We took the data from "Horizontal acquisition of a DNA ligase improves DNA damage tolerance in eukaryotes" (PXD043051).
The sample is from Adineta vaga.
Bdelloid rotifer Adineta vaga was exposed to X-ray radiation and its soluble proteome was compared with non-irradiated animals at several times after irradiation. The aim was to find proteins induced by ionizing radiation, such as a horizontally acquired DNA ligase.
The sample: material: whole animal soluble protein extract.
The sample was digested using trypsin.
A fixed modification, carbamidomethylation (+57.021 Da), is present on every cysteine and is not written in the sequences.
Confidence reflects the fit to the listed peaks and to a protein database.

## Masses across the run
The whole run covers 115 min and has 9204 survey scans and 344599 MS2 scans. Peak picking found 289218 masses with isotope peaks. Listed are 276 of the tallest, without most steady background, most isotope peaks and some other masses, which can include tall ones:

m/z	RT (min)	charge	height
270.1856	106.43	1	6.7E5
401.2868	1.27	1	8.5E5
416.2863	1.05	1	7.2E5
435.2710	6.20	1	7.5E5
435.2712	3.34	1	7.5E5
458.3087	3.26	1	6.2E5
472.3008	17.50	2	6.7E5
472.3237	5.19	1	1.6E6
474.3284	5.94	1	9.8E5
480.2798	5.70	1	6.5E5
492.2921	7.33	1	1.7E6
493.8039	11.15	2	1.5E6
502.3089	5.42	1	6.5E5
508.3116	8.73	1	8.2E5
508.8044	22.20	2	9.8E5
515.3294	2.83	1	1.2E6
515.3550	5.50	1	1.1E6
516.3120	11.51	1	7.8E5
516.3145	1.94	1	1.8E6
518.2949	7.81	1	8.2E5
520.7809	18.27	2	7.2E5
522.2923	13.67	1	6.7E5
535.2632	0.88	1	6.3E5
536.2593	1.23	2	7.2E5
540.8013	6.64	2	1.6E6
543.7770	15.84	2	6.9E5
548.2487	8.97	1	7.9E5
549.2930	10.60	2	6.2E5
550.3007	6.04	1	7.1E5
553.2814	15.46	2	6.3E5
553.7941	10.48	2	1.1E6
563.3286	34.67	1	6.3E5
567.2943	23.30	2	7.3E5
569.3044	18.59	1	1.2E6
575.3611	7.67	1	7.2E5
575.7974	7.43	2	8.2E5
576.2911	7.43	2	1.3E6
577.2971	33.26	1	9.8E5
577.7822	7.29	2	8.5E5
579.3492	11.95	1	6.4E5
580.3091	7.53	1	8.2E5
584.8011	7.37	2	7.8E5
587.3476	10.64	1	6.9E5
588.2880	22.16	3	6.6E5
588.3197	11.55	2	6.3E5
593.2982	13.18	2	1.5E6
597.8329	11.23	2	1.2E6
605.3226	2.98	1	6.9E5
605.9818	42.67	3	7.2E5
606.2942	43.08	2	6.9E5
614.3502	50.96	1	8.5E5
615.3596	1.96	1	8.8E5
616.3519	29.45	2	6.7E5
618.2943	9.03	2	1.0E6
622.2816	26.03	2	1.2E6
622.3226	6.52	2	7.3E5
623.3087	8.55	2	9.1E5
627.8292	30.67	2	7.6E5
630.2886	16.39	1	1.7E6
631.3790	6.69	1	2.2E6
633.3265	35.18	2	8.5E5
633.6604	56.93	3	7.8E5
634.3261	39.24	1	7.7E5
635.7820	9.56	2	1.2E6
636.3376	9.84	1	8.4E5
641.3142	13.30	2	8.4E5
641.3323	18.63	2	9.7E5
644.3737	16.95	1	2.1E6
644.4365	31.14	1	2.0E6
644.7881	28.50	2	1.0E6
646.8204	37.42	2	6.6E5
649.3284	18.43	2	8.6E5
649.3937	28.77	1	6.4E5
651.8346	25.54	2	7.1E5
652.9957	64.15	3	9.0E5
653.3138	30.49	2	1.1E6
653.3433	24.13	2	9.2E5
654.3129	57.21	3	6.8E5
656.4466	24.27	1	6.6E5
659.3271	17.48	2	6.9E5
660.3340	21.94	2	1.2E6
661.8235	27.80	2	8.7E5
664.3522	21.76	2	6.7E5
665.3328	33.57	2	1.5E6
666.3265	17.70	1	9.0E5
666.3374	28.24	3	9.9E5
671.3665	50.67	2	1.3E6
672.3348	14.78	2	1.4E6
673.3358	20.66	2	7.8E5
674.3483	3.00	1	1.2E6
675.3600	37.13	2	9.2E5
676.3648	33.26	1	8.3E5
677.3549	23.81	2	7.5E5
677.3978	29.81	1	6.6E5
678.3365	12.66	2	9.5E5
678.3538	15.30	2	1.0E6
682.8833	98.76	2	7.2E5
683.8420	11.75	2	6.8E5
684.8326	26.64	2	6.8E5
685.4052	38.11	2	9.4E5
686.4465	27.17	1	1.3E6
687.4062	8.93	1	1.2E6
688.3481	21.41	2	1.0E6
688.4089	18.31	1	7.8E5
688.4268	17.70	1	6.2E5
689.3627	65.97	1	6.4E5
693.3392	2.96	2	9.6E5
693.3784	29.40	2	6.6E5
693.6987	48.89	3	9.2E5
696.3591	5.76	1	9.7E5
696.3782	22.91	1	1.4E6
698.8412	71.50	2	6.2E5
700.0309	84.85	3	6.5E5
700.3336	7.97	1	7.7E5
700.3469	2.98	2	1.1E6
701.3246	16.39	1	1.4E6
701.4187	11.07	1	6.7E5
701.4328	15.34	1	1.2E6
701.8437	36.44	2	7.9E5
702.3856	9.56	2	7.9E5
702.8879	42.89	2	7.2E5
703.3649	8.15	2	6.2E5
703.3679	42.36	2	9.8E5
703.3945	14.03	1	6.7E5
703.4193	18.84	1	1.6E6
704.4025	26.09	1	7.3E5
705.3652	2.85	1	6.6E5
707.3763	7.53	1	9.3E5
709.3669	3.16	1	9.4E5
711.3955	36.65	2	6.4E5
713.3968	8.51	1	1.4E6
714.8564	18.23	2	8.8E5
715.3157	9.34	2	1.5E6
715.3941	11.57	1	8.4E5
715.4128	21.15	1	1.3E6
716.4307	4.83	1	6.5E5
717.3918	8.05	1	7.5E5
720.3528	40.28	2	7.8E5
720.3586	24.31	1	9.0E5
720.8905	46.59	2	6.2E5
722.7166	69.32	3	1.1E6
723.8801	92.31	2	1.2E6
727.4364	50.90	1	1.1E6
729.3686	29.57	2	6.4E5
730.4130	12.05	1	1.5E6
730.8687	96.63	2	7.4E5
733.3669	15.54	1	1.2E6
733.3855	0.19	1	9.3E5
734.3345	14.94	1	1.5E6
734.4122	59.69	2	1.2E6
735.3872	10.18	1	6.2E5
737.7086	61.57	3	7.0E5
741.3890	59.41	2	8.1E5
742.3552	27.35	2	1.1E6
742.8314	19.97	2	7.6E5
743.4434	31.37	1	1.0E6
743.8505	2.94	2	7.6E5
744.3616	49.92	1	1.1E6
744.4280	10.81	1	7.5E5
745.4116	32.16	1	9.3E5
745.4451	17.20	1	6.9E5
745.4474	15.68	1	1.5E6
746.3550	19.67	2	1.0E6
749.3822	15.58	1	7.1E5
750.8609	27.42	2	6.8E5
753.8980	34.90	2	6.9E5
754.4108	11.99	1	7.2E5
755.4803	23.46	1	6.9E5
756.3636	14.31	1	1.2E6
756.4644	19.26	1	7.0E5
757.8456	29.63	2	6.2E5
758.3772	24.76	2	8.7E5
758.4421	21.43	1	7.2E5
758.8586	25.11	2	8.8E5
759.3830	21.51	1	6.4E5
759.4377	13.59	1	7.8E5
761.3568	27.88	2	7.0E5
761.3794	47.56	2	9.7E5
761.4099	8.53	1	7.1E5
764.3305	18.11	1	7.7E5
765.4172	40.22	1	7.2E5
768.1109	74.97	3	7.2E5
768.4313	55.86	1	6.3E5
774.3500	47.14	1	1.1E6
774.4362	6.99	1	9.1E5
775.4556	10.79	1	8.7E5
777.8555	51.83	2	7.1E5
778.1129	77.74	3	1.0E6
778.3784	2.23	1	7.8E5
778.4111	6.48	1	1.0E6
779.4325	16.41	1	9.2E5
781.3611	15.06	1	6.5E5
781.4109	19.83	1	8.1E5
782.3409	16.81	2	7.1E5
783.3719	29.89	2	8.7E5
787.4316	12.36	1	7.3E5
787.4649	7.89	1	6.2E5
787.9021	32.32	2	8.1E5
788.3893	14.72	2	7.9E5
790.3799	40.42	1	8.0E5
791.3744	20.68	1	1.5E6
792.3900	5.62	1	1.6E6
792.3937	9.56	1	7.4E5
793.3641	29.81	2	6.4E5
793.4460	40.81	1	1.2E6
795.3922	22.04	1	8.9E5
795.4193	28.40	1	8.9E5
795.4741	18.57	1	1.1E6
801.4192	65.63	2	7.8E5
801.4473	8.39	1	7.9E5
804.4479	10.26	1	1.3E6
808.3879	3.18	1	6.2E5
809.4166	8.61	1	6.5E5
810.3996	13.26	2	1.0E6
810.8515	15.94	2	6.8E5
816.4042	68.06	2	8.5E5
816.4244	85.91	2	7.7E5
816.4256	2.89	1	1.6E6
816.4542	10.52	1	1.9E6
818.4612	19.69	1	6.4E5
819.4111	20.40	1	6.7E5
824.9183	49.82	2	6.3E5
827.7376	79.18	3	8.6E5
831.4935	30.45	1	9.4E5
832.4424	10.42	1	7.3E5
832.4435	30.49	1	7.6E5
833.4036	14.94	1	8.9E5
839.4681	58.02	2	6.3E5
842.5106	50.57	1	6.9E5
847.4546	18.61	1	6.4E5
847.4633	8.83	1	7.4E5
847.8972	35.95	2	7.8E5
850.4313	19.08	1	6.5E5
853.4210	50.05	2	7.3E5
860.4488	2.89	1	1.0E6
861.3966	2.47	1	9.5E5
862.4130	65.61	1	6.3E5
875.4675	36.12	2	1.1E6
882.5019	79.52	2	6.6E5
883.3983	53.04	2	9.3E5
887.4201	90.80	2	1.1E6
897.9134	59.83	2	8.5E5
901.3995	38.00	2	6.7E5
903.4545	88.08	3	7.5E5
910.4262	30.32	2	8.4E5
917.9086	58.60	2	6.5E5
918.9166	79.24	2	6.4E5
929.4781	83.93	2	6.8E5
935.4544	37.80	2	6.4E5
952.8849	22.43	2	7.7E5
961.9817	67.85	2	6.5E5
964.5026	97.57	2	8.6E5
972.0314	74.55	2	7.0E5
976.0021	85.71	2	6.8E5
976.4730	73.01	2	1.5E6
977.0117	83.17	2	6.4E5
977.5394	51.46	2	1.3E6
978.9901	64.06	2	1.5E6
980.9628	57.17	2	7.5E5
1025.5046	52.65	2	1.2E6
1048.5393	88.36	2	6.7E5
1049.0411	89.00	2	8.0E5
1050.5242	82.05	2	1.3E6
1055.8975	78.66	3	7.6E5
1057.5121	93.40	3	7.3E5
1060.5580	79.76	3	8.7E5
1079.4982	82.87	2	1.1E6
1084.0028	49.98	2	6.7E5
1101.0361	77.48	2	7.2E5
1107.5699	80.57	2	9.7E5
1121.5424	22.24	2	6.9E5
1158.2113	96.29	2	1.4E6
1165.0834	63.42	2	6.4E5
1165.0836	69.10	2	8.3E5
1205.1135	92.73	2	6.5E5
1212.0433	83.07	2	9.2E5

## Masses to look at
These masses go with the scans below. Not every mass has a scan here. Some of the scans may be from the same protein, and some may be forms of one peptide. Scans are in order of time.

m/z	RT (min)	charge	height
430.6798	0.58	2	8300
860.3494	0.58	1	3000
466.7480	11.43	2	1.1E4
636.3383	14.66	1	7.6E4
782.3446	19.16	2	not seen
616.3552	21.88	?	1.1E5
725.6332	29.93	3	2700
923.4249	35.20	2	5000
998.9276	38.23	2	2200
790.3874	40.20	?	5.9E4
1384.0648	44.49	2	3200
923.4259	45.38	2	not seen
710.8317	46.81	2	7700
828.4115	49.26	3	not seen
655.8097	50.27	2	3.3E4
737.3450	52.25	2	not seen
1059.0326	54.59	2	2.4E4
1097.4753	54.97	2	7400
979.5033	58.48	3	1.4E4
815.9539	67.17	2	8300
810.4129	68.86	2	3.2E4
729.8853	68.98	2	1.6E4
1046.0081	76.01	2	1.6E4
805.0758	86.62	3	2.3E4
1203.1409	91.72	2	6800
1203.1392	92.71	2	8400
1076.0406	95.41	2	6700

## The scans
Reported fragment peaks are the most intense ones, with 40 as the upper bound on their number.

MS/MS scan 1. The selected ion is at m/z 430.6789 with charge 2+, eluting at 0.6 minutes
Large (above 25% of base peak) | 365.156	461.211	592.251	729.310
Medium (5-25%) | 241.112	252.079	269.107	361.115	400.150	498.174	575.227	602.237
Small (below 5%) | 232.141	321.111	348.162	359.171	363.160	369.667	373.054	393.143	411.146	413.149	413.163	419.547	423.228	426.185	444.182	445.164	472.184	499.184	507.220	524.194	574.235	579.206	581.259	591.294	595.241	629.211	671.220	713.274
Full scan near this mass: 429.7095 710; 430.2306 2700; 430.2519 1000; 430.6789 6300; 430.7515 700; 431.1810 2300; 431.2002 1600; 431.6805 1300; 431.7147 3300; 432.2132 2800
What each peak is: 232.141 = y2+ +GR, 461.211 = y4+ +ND, 592.251 = y5+ +M, 729.310 = y6+ +H, 365.156 = y6++, 269.107 = b2+ +MH, 400.150 = b3+ +M, 629.211 = b5+ +ND, 444.182 = y4-NH3+, 574.235 = y5-H2O+, 575.227 = y5-NH3+, 241.112 = a2+, 498.174 = int. HMND
Candidate: MHMNDGR
Match confidence: strong

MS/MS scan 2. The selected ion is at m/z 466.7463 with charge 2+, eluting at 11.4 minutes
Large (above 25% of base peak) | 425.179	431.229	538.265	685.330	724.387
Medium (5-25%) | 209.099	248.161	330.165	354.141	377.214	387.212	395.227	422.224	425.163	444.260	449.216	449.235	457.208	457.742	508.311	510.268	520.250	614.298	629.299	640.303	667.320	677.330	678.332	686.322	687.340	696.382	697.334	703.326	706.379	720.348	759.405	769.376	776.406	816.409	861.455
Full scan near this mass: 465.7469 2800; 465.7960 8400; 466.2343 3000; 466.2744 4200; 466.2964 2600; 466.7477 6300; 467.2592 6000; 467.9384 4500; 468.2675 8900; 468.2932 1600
What each peak is: 248.161 = y2+ +TK, 395.227 = y3+ +F, 508.311 = y4+ +I, 724.387 = y6+ +TD, 861.455 = y7+ +H, 431.229 = y7++, 425.179 = b4+, 538.265 = b5+ +I, 685.330 = b6+ +F, 377.214 = y3-H2O+, 706.379 = y6-H2O+, 422.224 = y7-H2O++, 520.250 = b5-H2O+, 667.320 = b6-H2O+, 510.268 = a5+, 457.742 = parent-H2O++, 330.165 = int. TDI, 354.141 = int. HTD
Candidate: AHTDIFTK
Match confidence: very strong

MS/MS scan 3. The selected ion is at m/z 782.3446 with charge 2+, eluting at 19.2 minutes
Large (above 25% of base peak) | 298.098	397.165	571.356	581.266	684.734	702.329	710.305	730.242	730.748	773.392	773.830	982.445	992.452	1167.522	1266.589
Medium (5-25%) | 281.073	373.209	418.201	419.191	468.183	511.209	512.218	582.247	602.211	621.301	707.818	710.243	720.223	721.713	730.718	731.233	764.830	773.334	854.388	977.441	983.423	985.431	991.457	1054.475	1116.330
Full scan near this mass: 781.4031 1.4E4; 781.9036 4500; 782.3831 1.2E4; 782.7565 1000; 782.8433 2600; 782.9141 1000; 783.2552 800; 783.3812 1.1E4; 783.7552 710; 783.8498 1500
What each peak is: 418.201 = y3+ +NER, 581.266 = y4+ +Y, 854.388 = y6+ +CI, 982.445 = y7+ +Q, 1167.522 = y9+ +NA, 1266.589 = y10+ +V, 702.329 = y11++ +H, 298.098 = b2+ +CH, 397.165 = b3+ +V, 511.209 = b4+ +N, 582.247 = b5+ +A, 710.305 = b6+ +Q, 983.423 = b8+ +CI, 773.334 = parent-H2O++, 773.830 = parent-NH3++
Candidate: CHVNAQCIYNER
Match confidence: very strong

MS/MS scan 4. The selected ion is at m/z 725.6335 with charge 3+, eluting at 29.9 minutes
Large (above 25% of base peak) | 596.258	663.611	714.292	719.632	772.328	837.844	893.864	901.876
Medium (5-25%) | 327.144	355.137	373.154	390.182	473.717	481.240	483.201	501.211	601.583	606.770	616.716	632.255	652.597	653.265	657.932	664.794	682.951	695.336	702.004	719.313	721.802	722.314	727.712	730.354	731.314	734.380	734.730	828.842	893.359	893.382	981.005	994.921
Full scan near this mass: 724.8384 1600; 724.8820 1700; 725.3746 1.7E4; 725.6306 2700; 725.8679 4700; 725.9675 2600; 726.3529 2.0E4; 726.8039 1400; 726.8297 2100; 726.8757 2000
What each peak is: 481.240 = y4+, 596.258 = y5+ +N(+0.98), 695.336 = y6+ +V, 473.717 = y8++ +NH, 606.770 = y10++ +HE, 721.802 = y12++ +DD, 772.328 = y13++ +T, 837.844 = y14++ +M, 901.876 = y15++ +Q, 601.583 = y15+++, 994.921 = y16++ +W, 663.611 = y16+++, 373.154 = b3+ +EGW, 501.211 = b4+ +Q, 632.255 = b5+ +M, 828.842 = y14-H2O++, 893.359 = y15-NH3++, 355.137 = b3-H2O+, 483.201 = b4-H2O+, 719.632 = parent-H2O+++, 893.864 = y15-NH3++ isotope
Candidate: EGWQMTDDHENHVN(+0.98)GNYK
Match confidence: strong

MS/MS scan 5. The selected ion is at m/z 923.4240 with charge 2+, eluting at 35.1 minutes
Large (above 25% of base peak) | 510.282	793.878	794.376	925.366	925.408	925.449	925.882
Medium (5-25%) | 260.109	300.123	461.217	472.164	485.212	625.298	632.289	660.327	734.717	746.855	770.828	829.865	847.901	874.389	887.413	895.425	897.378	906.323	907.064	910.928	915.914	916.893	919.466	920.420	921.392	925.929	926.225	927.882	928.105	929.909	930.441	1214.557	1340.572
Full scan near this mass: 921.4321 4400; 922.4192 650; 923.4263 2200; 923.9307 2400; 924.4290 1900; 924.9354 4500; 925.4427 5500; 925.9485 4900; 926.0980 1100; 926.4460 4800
What each peak is: 510.282 = y4+, 625.298 = y5+ +D, 1214.557 = y10+, 793.878 = y13++ +PQF, 260.109 = b2+ +VC, 485.212 = b4+ +PQ, 632.289 = b5+ +F, 794.376 = y13++ isotope
Candidate: VCPQFSTCIQDPHTR
Match confidence: strong

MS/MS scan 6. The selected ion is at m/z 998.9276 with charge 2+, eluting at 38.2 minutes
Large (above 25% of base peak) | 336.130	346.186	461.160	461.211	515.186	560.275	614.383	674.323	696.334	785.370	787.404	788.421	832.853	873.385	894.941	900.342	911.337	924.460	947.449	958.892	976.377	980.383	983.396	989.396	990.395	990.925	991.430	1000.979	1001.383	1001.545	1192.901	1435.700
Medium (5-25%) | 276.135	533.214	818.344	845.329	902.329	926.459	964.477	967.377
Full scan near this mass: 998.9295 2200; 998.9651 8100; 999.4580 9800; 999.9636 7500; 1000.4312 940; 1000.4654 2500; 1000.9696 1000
What each peak is: no assignments
Candidate: unidentified

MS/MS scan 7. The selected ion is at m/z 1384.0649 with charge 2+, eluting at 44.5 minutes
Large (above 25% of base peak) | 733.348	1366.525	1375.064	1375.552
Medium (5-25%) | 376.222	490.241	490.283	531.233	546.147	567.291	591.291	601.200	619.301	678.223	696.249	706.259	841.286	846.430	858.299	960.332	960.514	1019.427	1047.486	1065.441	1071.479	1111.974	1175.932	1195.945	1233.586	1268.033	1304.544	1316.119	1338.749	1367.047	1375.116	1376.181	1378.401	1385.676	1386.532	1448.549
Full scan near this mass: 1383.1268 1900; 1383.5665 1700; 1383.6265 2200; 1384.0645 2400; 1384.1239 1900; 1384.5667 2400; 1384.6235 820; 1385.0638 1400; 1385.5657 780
What each peak is: 376.222 = y3+ +TQK, 619.301 = y5+ +EN, 733.348 = y6+ +N, 846.430 = y7+ +I, 1233.586 = y10+ +NCL, 858.299 = b6+, 678.223 = b5-NH3+, 841.286 = b6-NH3+, 1375.064 = parent-NH3++
Candidate: QCNEYYNCDTNANCLINENTQK via the M+1 peak
Match confidence: moderate
Alternative assignments: QCNEYYN(+0.98)CDTNANCLINENTQK (very weak)
The extra dalton could be deamidation or an isotope peak.

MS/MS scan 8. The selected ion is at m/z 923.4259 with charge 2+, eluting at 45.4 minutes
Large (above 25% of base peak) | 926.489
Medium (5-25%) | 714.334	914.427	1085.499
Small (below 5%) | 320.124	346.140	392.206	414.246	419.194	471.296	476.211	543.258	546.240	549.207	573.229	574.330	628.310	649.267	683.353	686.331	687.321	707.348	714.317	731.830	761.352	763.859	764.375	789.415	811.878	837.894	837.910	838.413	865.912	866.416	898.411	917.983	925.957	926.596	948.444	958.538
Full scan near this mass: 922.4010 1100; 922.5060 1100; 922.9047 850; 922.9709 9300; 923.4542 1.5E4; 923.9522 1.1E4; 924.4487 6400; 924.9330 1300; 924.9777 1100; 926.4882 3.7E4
What each peak is: 471.296 = y5+, 948.444 = y9+, 1085.499 = y10+ +H, 543.258 = y10++, 628.310 = y12++ +GI, 714.334 = y14++ +GD, 763.859 = y15++ +V, 865.912 = y17++ +GF, 320.124 = b3+ +DGF, 419.194 = b4+ +V, 476.211 = b5+ +G, 761.352 = b8+ +DGI, 898.411 = b9+ +H, 573.229 = b11++ +CS, 914.427 = parent-H2O++
Candidate: DGFVGDGIHCSETLGGPK
Match confidence: very strong

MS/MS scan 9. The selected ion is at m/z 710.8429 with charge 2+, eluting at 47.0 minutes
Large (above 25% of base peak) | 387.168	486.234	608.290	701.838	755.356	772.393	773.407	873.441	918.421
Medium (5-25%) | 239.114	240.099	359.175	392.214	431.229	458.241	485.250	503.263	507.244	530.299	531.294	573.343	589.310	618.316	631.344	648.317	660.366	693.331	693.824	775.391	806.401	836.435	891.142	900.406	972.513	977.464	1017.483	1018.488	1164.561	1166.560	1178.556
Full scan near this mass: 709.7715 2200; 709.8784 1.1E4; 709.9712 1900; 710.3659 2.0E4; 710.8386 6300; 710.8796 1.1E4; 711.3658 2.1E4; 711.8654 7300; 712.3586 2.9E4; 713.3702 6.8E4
What each peak is: 392.214 = y4+, 507.244 = y5+ +D, 608.290 = y6+ +T, 755.356 = y7+ +F, 918.421 = y8+ +Y, 1017.483 = y9+ +V, 1164.561 = y10+ +F, 503.263 = b4+, 900.406 = y8-H2O+, 239.114 = b2-H2O+, 240.099 = b2-NH3+, 387.168 = b3-NH3+, 485.250 = b4-H2O+, 486.234 = b4-NH3+, 648.317 = b5-H2O+, 701.838 = parent-H2O++
Candidate: QQFVYFTDTSGK
Match confidence: very strong

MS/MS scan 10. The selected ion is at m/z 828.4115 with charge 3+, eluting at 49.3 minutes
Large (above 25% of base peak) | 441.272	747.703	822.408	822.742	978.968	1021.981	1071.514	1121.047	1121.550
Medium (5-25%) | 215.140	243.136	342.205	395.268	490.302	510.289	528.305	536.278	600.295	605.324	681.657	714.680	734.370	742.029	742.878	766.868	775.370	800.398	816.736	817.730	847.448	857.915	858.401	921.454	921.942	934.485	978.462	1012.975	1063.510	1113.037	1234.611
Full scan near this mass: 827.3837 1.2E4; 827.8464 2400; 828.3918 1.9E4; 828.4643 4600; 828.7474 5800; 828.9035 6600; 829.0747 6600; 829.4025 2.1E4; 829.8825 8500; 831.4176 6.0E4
What each peak is: 490.302 = y4+, 605.324 = y5+ +D, 734.370 = y6+ +E, 847.448 = y7+ +I, 934.485 = y8+ +S, 536.278 = y9++ +H, 1234.611 = y10+ +Y, 742.878 = y12++ +HI, 921.454 = y15++ +QDN, 978.462 = y16++ +N, 1021.981 = y17++ +S, 1071.514 = y18++ +V, 714.680 = y18+++, 1121.047 = y19++ +V, 747.703 = y19+++, 243.136 = b2+ +EI, 342.205 = b3+ +V, 441.272 = b4+ +V, 528.305 = b5+ +S, 775.370 = b13++, 1012.975 = y17-H2O++, 510.289 = b5-H2O+, 766.868 = b13-NH3++, 215.140 = a2+, 822.408 = parent-H2O+++, 822.742 = parent-NH3+++, 978.968 = y16++ isotope, 1121.550 = y19++ isotope
Candidate: EIVVSNQDNHIYHSIEDTTIR
Match confidence: very strong

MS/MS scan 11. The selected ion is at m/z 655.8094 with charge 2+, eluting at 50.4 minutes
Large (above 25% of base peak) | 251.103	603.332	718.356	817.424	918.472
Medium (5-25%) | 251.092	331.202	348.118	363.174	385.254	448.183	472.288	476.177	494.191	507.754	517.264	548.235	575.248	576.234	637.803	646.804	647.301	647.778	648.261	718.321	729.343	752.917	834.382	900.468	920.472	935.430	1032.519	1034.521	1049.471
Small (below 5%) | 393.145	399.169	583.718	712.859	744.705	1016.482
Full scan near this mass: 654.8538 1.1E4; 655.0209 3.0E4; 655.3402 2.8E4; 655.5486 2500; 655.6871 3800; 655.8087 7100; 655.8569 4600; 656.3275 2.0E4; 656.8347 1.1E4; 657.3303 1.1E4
What each peak is: 385.254 = y3+ +PLR, 472.288 = y4+ +S, 603.332 = y5+ +M, 718.356 = y6+ +D, 817.424 = y7+ +V, 918.472 = y8+ +T, 1032.519 = y9+ +N, 393.145 = b3+ +DYN, 494.191 = b4+ +T, 900.468 = y8-H2O+, 507.754 = y9-H2O++, 476.177 = b4-H2O+, 575.248 = b5-H2O+, 576.234 = b5-NH3+, 251.103 = a2+, 646.804 = parent-H2O++, 647.301 = parent-NH3++
Candidate: DYNTVDMSPLR
Match confidence: moderate
Alternative assignments: DYNTVDMSPIR (very weak)
Mass alone cannot separate the I and L versions.

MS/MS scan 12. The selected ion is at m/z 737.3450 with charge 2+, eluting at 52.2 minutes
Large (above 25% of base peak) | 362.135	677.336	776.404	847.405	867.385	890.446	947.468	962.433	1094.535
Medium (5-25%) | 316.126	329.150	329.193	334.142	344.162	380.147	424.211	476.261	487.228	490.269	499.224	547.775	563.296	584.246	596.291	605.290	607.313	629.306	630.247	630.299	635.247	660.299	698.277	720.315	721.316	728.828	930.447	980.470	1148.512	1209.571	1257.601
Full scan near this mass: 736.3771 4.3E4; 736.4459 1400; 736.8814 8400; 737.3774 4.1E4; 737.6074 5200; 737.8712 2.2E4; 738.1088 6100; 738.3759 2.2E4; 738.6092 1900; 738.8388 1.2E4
What each peak is: 329.193 = y3+ +GPR, 476.261 = y4+ +F, 563.296 = y5+ +S, 677.336 = y6+ +N, 776.404 = y7+ +V, 890.446 = y8+ +N, 947.468 = y9+ +G, 1094.535 = y10+ +F, 547.775 = y10++, 1257.601 = y11+ +Y, 629.306 = y11++, 380.147 = b3+ +ESY, 698.277 = b6+ +FGN, 930.447 = y9-NH3+, 362.135 = b3-H2O+, 728.828 = parent-NH3++
Candidate: ESYFGNVNSFGPR
Match confidence: very strong

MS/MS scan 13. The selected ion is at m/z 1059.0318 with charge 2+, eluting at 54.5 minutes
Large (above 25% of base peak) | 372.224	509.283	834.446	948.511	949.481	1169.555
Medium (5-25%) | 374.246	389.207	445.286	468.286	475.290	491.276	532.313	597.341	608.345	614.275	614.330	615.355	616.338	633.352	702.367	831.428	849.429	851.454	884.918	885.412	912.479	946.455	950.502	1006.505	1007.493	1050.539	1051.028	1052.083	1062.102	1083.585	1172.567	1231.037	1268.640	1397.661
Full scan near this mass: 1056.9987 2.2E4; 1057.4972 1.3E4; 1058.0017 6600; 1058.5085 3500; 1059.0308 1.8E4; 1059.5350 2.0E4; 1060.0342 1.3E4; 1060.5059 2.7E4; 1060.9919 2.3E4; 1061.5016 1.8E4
What each peak is: 372.224 = y3+ +PQK, 509.283 = y4+ +H, 608.345 = y5+ +V, 834.446 = y7+ +PE, 949.481 = y8+ +D, 1006.505 = y9+ +G, 1169.555 = y10+ +Y, 1268.640 = y11+ +V, 1397.661 = y12+ +E, 374.246 = b3+ +LLF, 445.286 = b4+ +A, 532.313 = b5+ +S, 633.352 = b6+ +T, 849.429 = b8+ +SE, 948.511 = b9+ +V, 491.276 = y4-H2O+, 615.355 = b6-H2O+, 831.428 = b8-H2O+
Candidate: LLFASTSEVYGDPEVHPQK
Match confidence: very strong

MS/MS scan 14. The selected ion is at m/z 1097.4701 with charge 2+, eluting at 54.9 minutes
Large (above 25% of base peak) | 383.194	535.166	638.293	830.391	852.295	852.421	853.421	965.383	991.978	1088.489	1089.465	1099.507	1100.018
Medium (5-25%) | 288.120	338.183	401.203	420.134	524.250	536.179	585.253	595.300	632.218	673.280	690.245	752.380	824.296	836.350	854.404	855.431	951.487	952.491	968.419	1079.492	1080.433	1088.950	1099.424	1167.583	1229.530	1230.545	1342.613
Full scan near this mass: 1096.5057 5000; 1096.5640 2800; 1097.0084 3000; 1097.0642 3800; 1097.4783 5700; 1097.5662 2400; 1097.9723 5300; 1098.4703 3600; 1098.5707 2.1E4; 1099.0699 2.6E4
What each peak is: 1229.530 = y11+, 1342.613 = y12+ +L, 830.391 = y15++ +PGY, 420.134 = b3+ +CVC, 535.166 = b4+ +D, 632.218 = b5+ +P, 852.295 = b7+ +GY, 965.383 = b8+ +L, 1088.950 = parent-NH3++
Candidate: CVCDPGYLNDGTTFSTCVK
Match confidence: strong

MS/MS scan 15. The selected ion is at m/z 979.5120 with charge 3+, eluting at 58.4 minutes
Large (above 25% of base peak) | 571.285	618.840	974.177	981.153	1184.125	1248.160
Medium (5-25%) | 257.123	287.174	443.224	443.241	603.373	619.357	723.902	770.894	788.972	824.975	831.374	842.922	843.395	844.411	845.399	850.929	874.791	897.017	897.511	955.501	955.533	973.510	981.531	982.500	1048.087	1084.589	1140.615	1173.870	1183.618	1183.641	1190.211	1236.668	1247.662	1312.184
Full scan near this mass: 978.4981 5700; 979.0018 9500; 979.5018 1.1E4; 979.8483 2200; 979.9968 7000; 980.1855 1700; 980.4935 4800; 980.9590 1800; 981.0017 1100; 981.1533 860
What each peak is: no assignments
Candidate: unidentified

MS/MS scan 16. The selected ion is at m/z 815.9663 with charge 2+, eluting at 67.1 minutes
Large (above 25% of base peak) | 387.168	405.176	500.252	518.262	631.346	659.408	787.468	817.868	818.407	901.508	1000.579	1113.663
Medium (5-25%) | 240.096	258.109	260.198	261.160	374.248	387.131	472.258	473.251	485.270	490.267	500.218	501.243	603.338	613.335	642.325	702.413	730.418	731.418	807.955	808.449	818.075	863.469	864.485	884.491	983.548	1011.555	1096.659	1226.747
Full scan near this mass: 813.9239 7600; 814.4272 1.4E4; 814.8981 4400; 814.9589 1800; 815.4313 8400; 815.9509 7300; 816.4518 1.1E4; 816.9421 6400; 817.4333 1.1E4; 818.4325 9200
What each peak is: 260.198 = y2+ +LK, 659.408 = y6+, 787.468 = y7+ +Q, 901.508 = y8+ +N, 1000.579 = y9+ +V, 1113.663 = y10+ +I, 1226.747 = y11+ +L, 258.109 = b2+ +EQ, 405.176 = b3+ +F, 518.262 = b4+ +L, 631.346 = b5+ +I, 730.418 = b6+ +V, 884.491 = y8-NH3+, 983.548 = y9-NH3+, 240.096 = b2-H2O+, 387.168 = b3-H2O+, 500.252 = b4-H2O+, 613.335 = b5-H2O+, 490.267 = a4+, 261.160 = int. FL
Candidate: EQFLIVNQGQTILK
Match confidence: very strong

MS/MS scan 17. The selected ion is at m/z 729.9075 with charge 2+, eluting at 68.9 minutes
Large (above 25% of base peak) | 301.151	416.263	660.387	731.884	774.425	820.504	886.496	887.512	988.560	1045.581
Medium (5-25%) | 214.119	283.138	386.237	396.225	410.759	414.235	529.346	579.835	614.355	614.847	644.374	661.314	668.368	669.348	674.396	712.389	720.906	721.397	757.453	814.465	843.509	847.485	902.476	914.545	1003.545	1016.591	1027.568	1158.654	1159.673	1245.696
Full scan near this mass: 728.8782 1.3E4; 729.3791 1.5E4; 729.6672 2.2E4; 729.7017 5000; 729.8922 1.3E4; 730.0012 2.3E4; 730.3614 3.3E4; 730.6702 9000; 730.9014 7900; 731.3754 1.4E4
What each peak is: 416.263 = y4+, 529.346 = y5+ +L, 660.387 = y6+ +M, 774.425 = y7+ +N, 887.512 = y8+ +I, 988.560 = y9+ +T, 1045.581 = y10+ +G, 579.835 = y11++ +I, 1245.696 = y12+ +S, 214.119 = b2+ +VN, 301.151 = b3+ +S, 414.235 = b4+ +I, 1027.568 = y10-H2O+, 283.138 = b3-H2O+, 396.225 = b4-H2O+, 668.368 = b7-NH3+, 386.237 = a4+, 720.906 = parent-H2O++, 721.397 = parent-NH3++
Candidate: VNSIGTINMLGLAR
Match confidence: very strong

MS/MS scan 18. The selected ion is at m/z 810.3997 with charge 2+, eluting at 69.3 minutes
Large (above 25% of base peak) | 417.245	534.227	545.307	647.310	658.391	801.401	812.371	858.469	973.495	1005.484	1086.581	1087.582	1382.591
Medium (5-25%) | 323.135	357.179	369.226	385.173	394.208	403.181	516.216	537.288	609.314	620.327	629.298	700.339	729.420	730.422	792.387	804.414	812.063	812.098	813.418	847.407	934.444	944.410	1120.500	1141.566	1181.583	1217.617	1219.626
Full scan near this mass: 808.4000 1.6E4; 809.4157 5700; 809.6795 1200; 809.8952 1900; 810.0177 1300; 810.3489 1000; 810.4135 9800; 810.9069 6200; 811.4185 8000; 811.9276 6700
What each peak is: 417.245 = y4+, 545.307 = y5+ +Q, 658.391 = y6+ +L, 729.420 = y7+ +A, 858.469 = y8+ +E, 973.495 = y9+ +D, 1086.581 = y10+ +I, 1217.617 = y11+ +M, 609.314 = y11++, 403.181 = b4+, 534.227 = b5+ +M, 647.310 = b6+ +I, 385.173 = b4-H2O+, 516.216 = b5-H2O+, 629.298 = b6-H2O+, 944.410 = b9-H2O+, 801.401 = parent-H2O++, 1087.582 = y10+ isotope
Candidate: TATQ(+0.98)MIDEALQAAQK
Match confidence: strong

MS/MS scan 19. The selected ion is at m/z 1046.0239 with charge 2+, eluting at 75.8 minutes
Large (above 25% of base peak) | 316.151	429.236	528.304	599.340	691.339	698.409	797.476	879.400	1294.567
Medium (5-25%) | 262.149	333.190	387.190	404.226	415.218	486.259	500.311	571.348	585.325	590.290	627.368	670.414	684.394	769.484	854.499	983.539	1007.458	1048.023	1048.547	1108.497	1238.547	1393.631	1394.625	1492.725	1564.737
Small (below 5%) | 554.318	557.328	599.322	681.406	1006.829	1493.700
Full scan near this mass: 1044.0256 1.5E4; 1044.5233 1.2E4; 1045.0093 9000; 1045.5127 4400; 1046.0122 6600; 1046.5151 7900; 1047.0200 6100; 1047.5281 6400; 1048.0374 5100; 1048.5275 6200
What each peak is: no assignments
Candidate: no confident match

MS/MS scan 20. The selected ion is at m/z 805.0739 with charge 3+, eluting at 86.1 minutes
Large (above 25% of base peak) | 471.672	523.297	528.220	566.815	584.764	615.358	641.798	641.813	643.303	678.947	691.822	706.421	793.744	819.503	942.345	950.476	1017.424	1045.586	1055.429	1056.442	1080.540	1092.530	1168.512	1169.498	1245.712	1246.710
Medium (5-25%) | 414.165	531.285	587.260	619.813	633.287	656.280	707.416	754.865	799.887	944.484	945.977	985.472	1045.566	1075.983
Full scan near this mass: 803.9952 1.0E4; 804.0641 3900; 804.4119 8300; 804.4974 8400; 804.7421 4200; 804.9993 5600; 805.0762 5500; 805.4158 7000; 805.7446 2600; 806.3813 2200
What each peak is: 706.421 = y6+, 819.503 = y7+ +I, 1045.586 = y9+ +PE, 523.297 = y9++, 566.815 = y10++ +S, 1245.712 = y11+ +L, 942.345 = b8+, 471.672 = b8++, 1055.429 = b9+ +I, 528.220 = b9++, 1168.512 = b10+ +I, 584.764 = b10++, 1246.710 = y11+ isotope
Candidate: EDDTHSEQIILSPEIPFITTK
Match confidence: strong

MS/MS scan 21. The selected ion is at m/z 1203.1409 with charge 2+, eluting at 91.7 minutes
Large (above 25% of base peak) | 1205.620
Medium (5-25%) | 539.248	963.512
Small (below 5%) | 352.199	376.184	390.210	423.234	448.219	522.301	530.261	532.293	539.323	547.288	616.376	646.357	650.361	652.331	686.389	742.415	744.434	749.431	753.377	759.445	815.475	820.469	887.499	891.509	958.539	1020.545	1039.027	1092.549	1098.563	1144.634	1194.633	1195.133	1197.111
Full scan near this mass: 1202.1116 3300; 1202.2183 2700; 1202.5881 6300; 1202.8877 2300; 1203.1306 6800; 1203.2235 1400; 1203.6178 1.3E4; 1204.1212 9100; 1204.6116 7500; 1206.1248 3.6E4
What each peak is: 376.184 = y4+, 539.248 = y5+ +Y, 652.331 = y6+ +I, 753.377 = y7+ +T, 963.512 = y9+ +PI, 1092.549 = y10+ +E, 547.288 = b5+, 646.357 = b6+ +V, 759.445 = b7+ +L, 887.499 = b8+ +Q, 958.539 = b9+ +A, 530.261 = b5-NH3+, 742.415 = b7-NH3+, 1194.633 = parent-NH3++, 448.219 = int. VSNF, 1195.133 = parent-NH3++ isotope
Candidate: VVSNFVLQALQNEPITIYGS(+27.99)GK
Match confidence: strong

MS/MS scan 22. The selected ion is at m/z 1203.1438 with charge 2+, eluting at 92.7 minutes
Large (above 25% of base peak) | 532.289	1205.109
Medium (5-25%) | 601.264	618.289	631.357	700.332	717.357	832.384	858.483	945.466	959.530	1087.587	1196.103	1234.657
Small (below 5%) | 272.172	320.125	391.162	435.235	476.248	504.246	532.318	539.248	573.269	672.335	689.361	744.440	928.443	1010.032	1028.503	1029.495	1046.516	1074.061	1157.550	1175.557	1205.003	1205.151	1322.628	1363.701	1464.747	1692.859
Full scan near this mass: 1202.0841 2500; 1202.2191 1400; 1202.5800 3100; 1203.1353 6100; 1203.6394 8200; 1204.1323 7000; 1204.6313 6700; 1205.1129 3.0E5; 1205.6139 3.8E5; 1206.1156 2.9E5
What each peak is: 539.248 = y5+
Candidate: VVSNFVLQALQNEPITIYGSGK(+27.99)
Match confidence: weak

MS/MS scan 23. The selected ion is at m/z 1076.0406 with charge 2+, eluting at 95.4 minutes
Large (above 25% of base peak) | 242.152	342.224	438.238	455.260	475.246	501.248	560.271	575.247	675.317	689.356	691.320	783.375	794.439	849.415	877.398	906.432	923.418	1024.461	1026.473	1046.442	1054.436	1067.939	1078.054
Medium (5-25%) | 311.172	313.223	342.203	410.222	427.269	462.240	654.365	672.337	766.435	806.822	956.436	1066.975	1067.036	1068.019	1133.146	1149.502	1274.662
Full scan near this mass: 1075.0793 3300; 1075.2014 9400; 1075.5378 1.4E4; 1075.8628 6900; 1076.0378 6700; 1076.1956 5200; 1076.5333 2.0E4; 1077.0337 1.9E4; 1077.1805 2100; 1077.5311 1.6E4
What each peak is: 475.246 = y3+ +WNR, 691.320 = y5+ +TD, 877.398 = y6+ +W, 1024.461 = y7+ +F, 242.152 = b3+ +GIA, 455.260 = b5+ +VN, 794.439 = b8+ +PEL, 1274.662 = b12+, 438.238 = b5-NH3+, 427.269 = a5+, 1067.036 = parent-H2O++, 311.172 = int. VNP, 560.271 = int. PELGY
Candidate: GIAVNPELGYIFWTDWNR
Match confidence: strong

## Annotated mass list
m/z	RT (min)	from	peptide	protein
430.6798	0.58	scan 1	MHMNDGR	UDP-glucuronic acid decarboxylase 1 (A0A814FBD2)
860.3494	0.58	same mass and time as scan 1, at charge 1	MHMNDGR	UDP-glucuronic acid decarboxylase 1 (A0A814FBD2)
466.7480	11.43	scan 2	AHTDIFTK	Periplasmic beta-glucosidase (A0A815E4F7)
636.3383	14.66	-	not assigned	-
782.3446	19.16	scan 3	CHVNAQCIYNER	Nidogen (A0A814NFR5)
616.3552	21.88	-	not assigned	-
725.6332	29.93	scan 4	EGWQMTDDHENHVN(+0.98)GNYK	Nidogen (A0A814NFR5)
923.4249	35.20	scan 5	VCPQFSTCIQDPHTR	Nidogen (A0A814NFR5)
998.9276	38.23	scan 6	not assigned	-
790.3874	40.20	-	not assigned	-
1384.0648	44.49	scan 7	QCNEYYNCDTNANCLINENTQK via the M+1 peak (uncertain)	Nidogen (A0A814NFR5), if the peptide is right
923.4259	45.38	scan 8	DGFVGDGIHCSETLGGPK	a variant or close relative of Nidogen (A0A814NFR5)
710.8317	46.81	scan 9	QQFVYFTDTSGK	Nidogen (A0A814NFR5)
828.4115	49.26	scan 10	EIVVSNQDNHIYHSIEDTTIR	Nidogen (A0A814NFR5)
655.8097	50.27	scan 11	DYNTVDMSPLR (I or L uncertain)	Periplasmic beta-glucosidase (A0A815E4F7)
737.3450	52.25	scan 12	ESYFGNVNSFGPR	UDP-glucuronic acid decarboxylase 1 (A0A814FBD2)
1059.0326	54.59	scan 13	LLFASTSEVYGDPEVHPQK	UDP-glucuronic acid decarboxylase 1 (A0A814FBD2)
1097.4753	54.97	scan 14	CVCDPGYLNDGTTFSTCVK	Nidogen (A0A814NFR5)
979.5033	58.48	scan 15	not assigned	-
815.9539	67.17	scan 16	EQFLIVNQGQTILK	Nidogen (A0A814NFR5)
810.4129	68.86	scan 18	TATQ(+0.98)MIDEALQAAQK	Periplasmic beta-glucosidase (A0A815E4F7)
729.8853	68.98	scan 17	VNSIGTINMLGLAR	UDP-glucuronic acid decarboxylase 1 (A0A814FBD2)
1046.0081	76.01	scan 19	not assigned	-
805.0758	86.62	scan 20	EDDTHSEQIILSPEIPFITTK	Nidogen (A0A814NFR5)
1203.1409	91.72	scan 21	VVSNFVLQALQNEPITIYGS(+27.99)GK	UDP-glucuronic acid decarboxylase 1 (A0A814FBD2)
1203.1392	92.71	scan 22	VVSNFVLQALQNEPITIYGSGK(+27.99) (only a guess)	UDP-glucuronic acid decarboxylase 1 (A0A814FBD2), if the peptide is right
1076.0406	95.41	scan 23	GIAVNPELGYIFWTDWNR	a variant or close relative of Nidogen (A0A814NFR5)

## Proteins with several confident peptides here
- Scans 1, 12, 13, 17 and 21: 5 peptides of UDP-glucuronic acid decarboxylase 1 (XAT740_LOCUS12164, A0A814FBD2, Adineta ricciae). These scans cover residues 150-163, 169-200 and 238-266 of its 400 residues. Scan 22 may belong here too.
- Scans 2, 11 and 18: 3 peptides of Periplasmic beta-glucosidase (BJG266_LOCUS23763, A0A815E4F7, Adineta steineri). These scans cover residues 361-371, 510-517 and 624-638 of its 906 residues.
- Scans 3, 4, 5, 8, 9, 10, 14, 16, 20 and 23: 10 peptides of Nidogen (XAT740_LOCUS17902, A0A814NFR5, Adineta ricciae) or of its close relatives. Scan 7 may belong here too.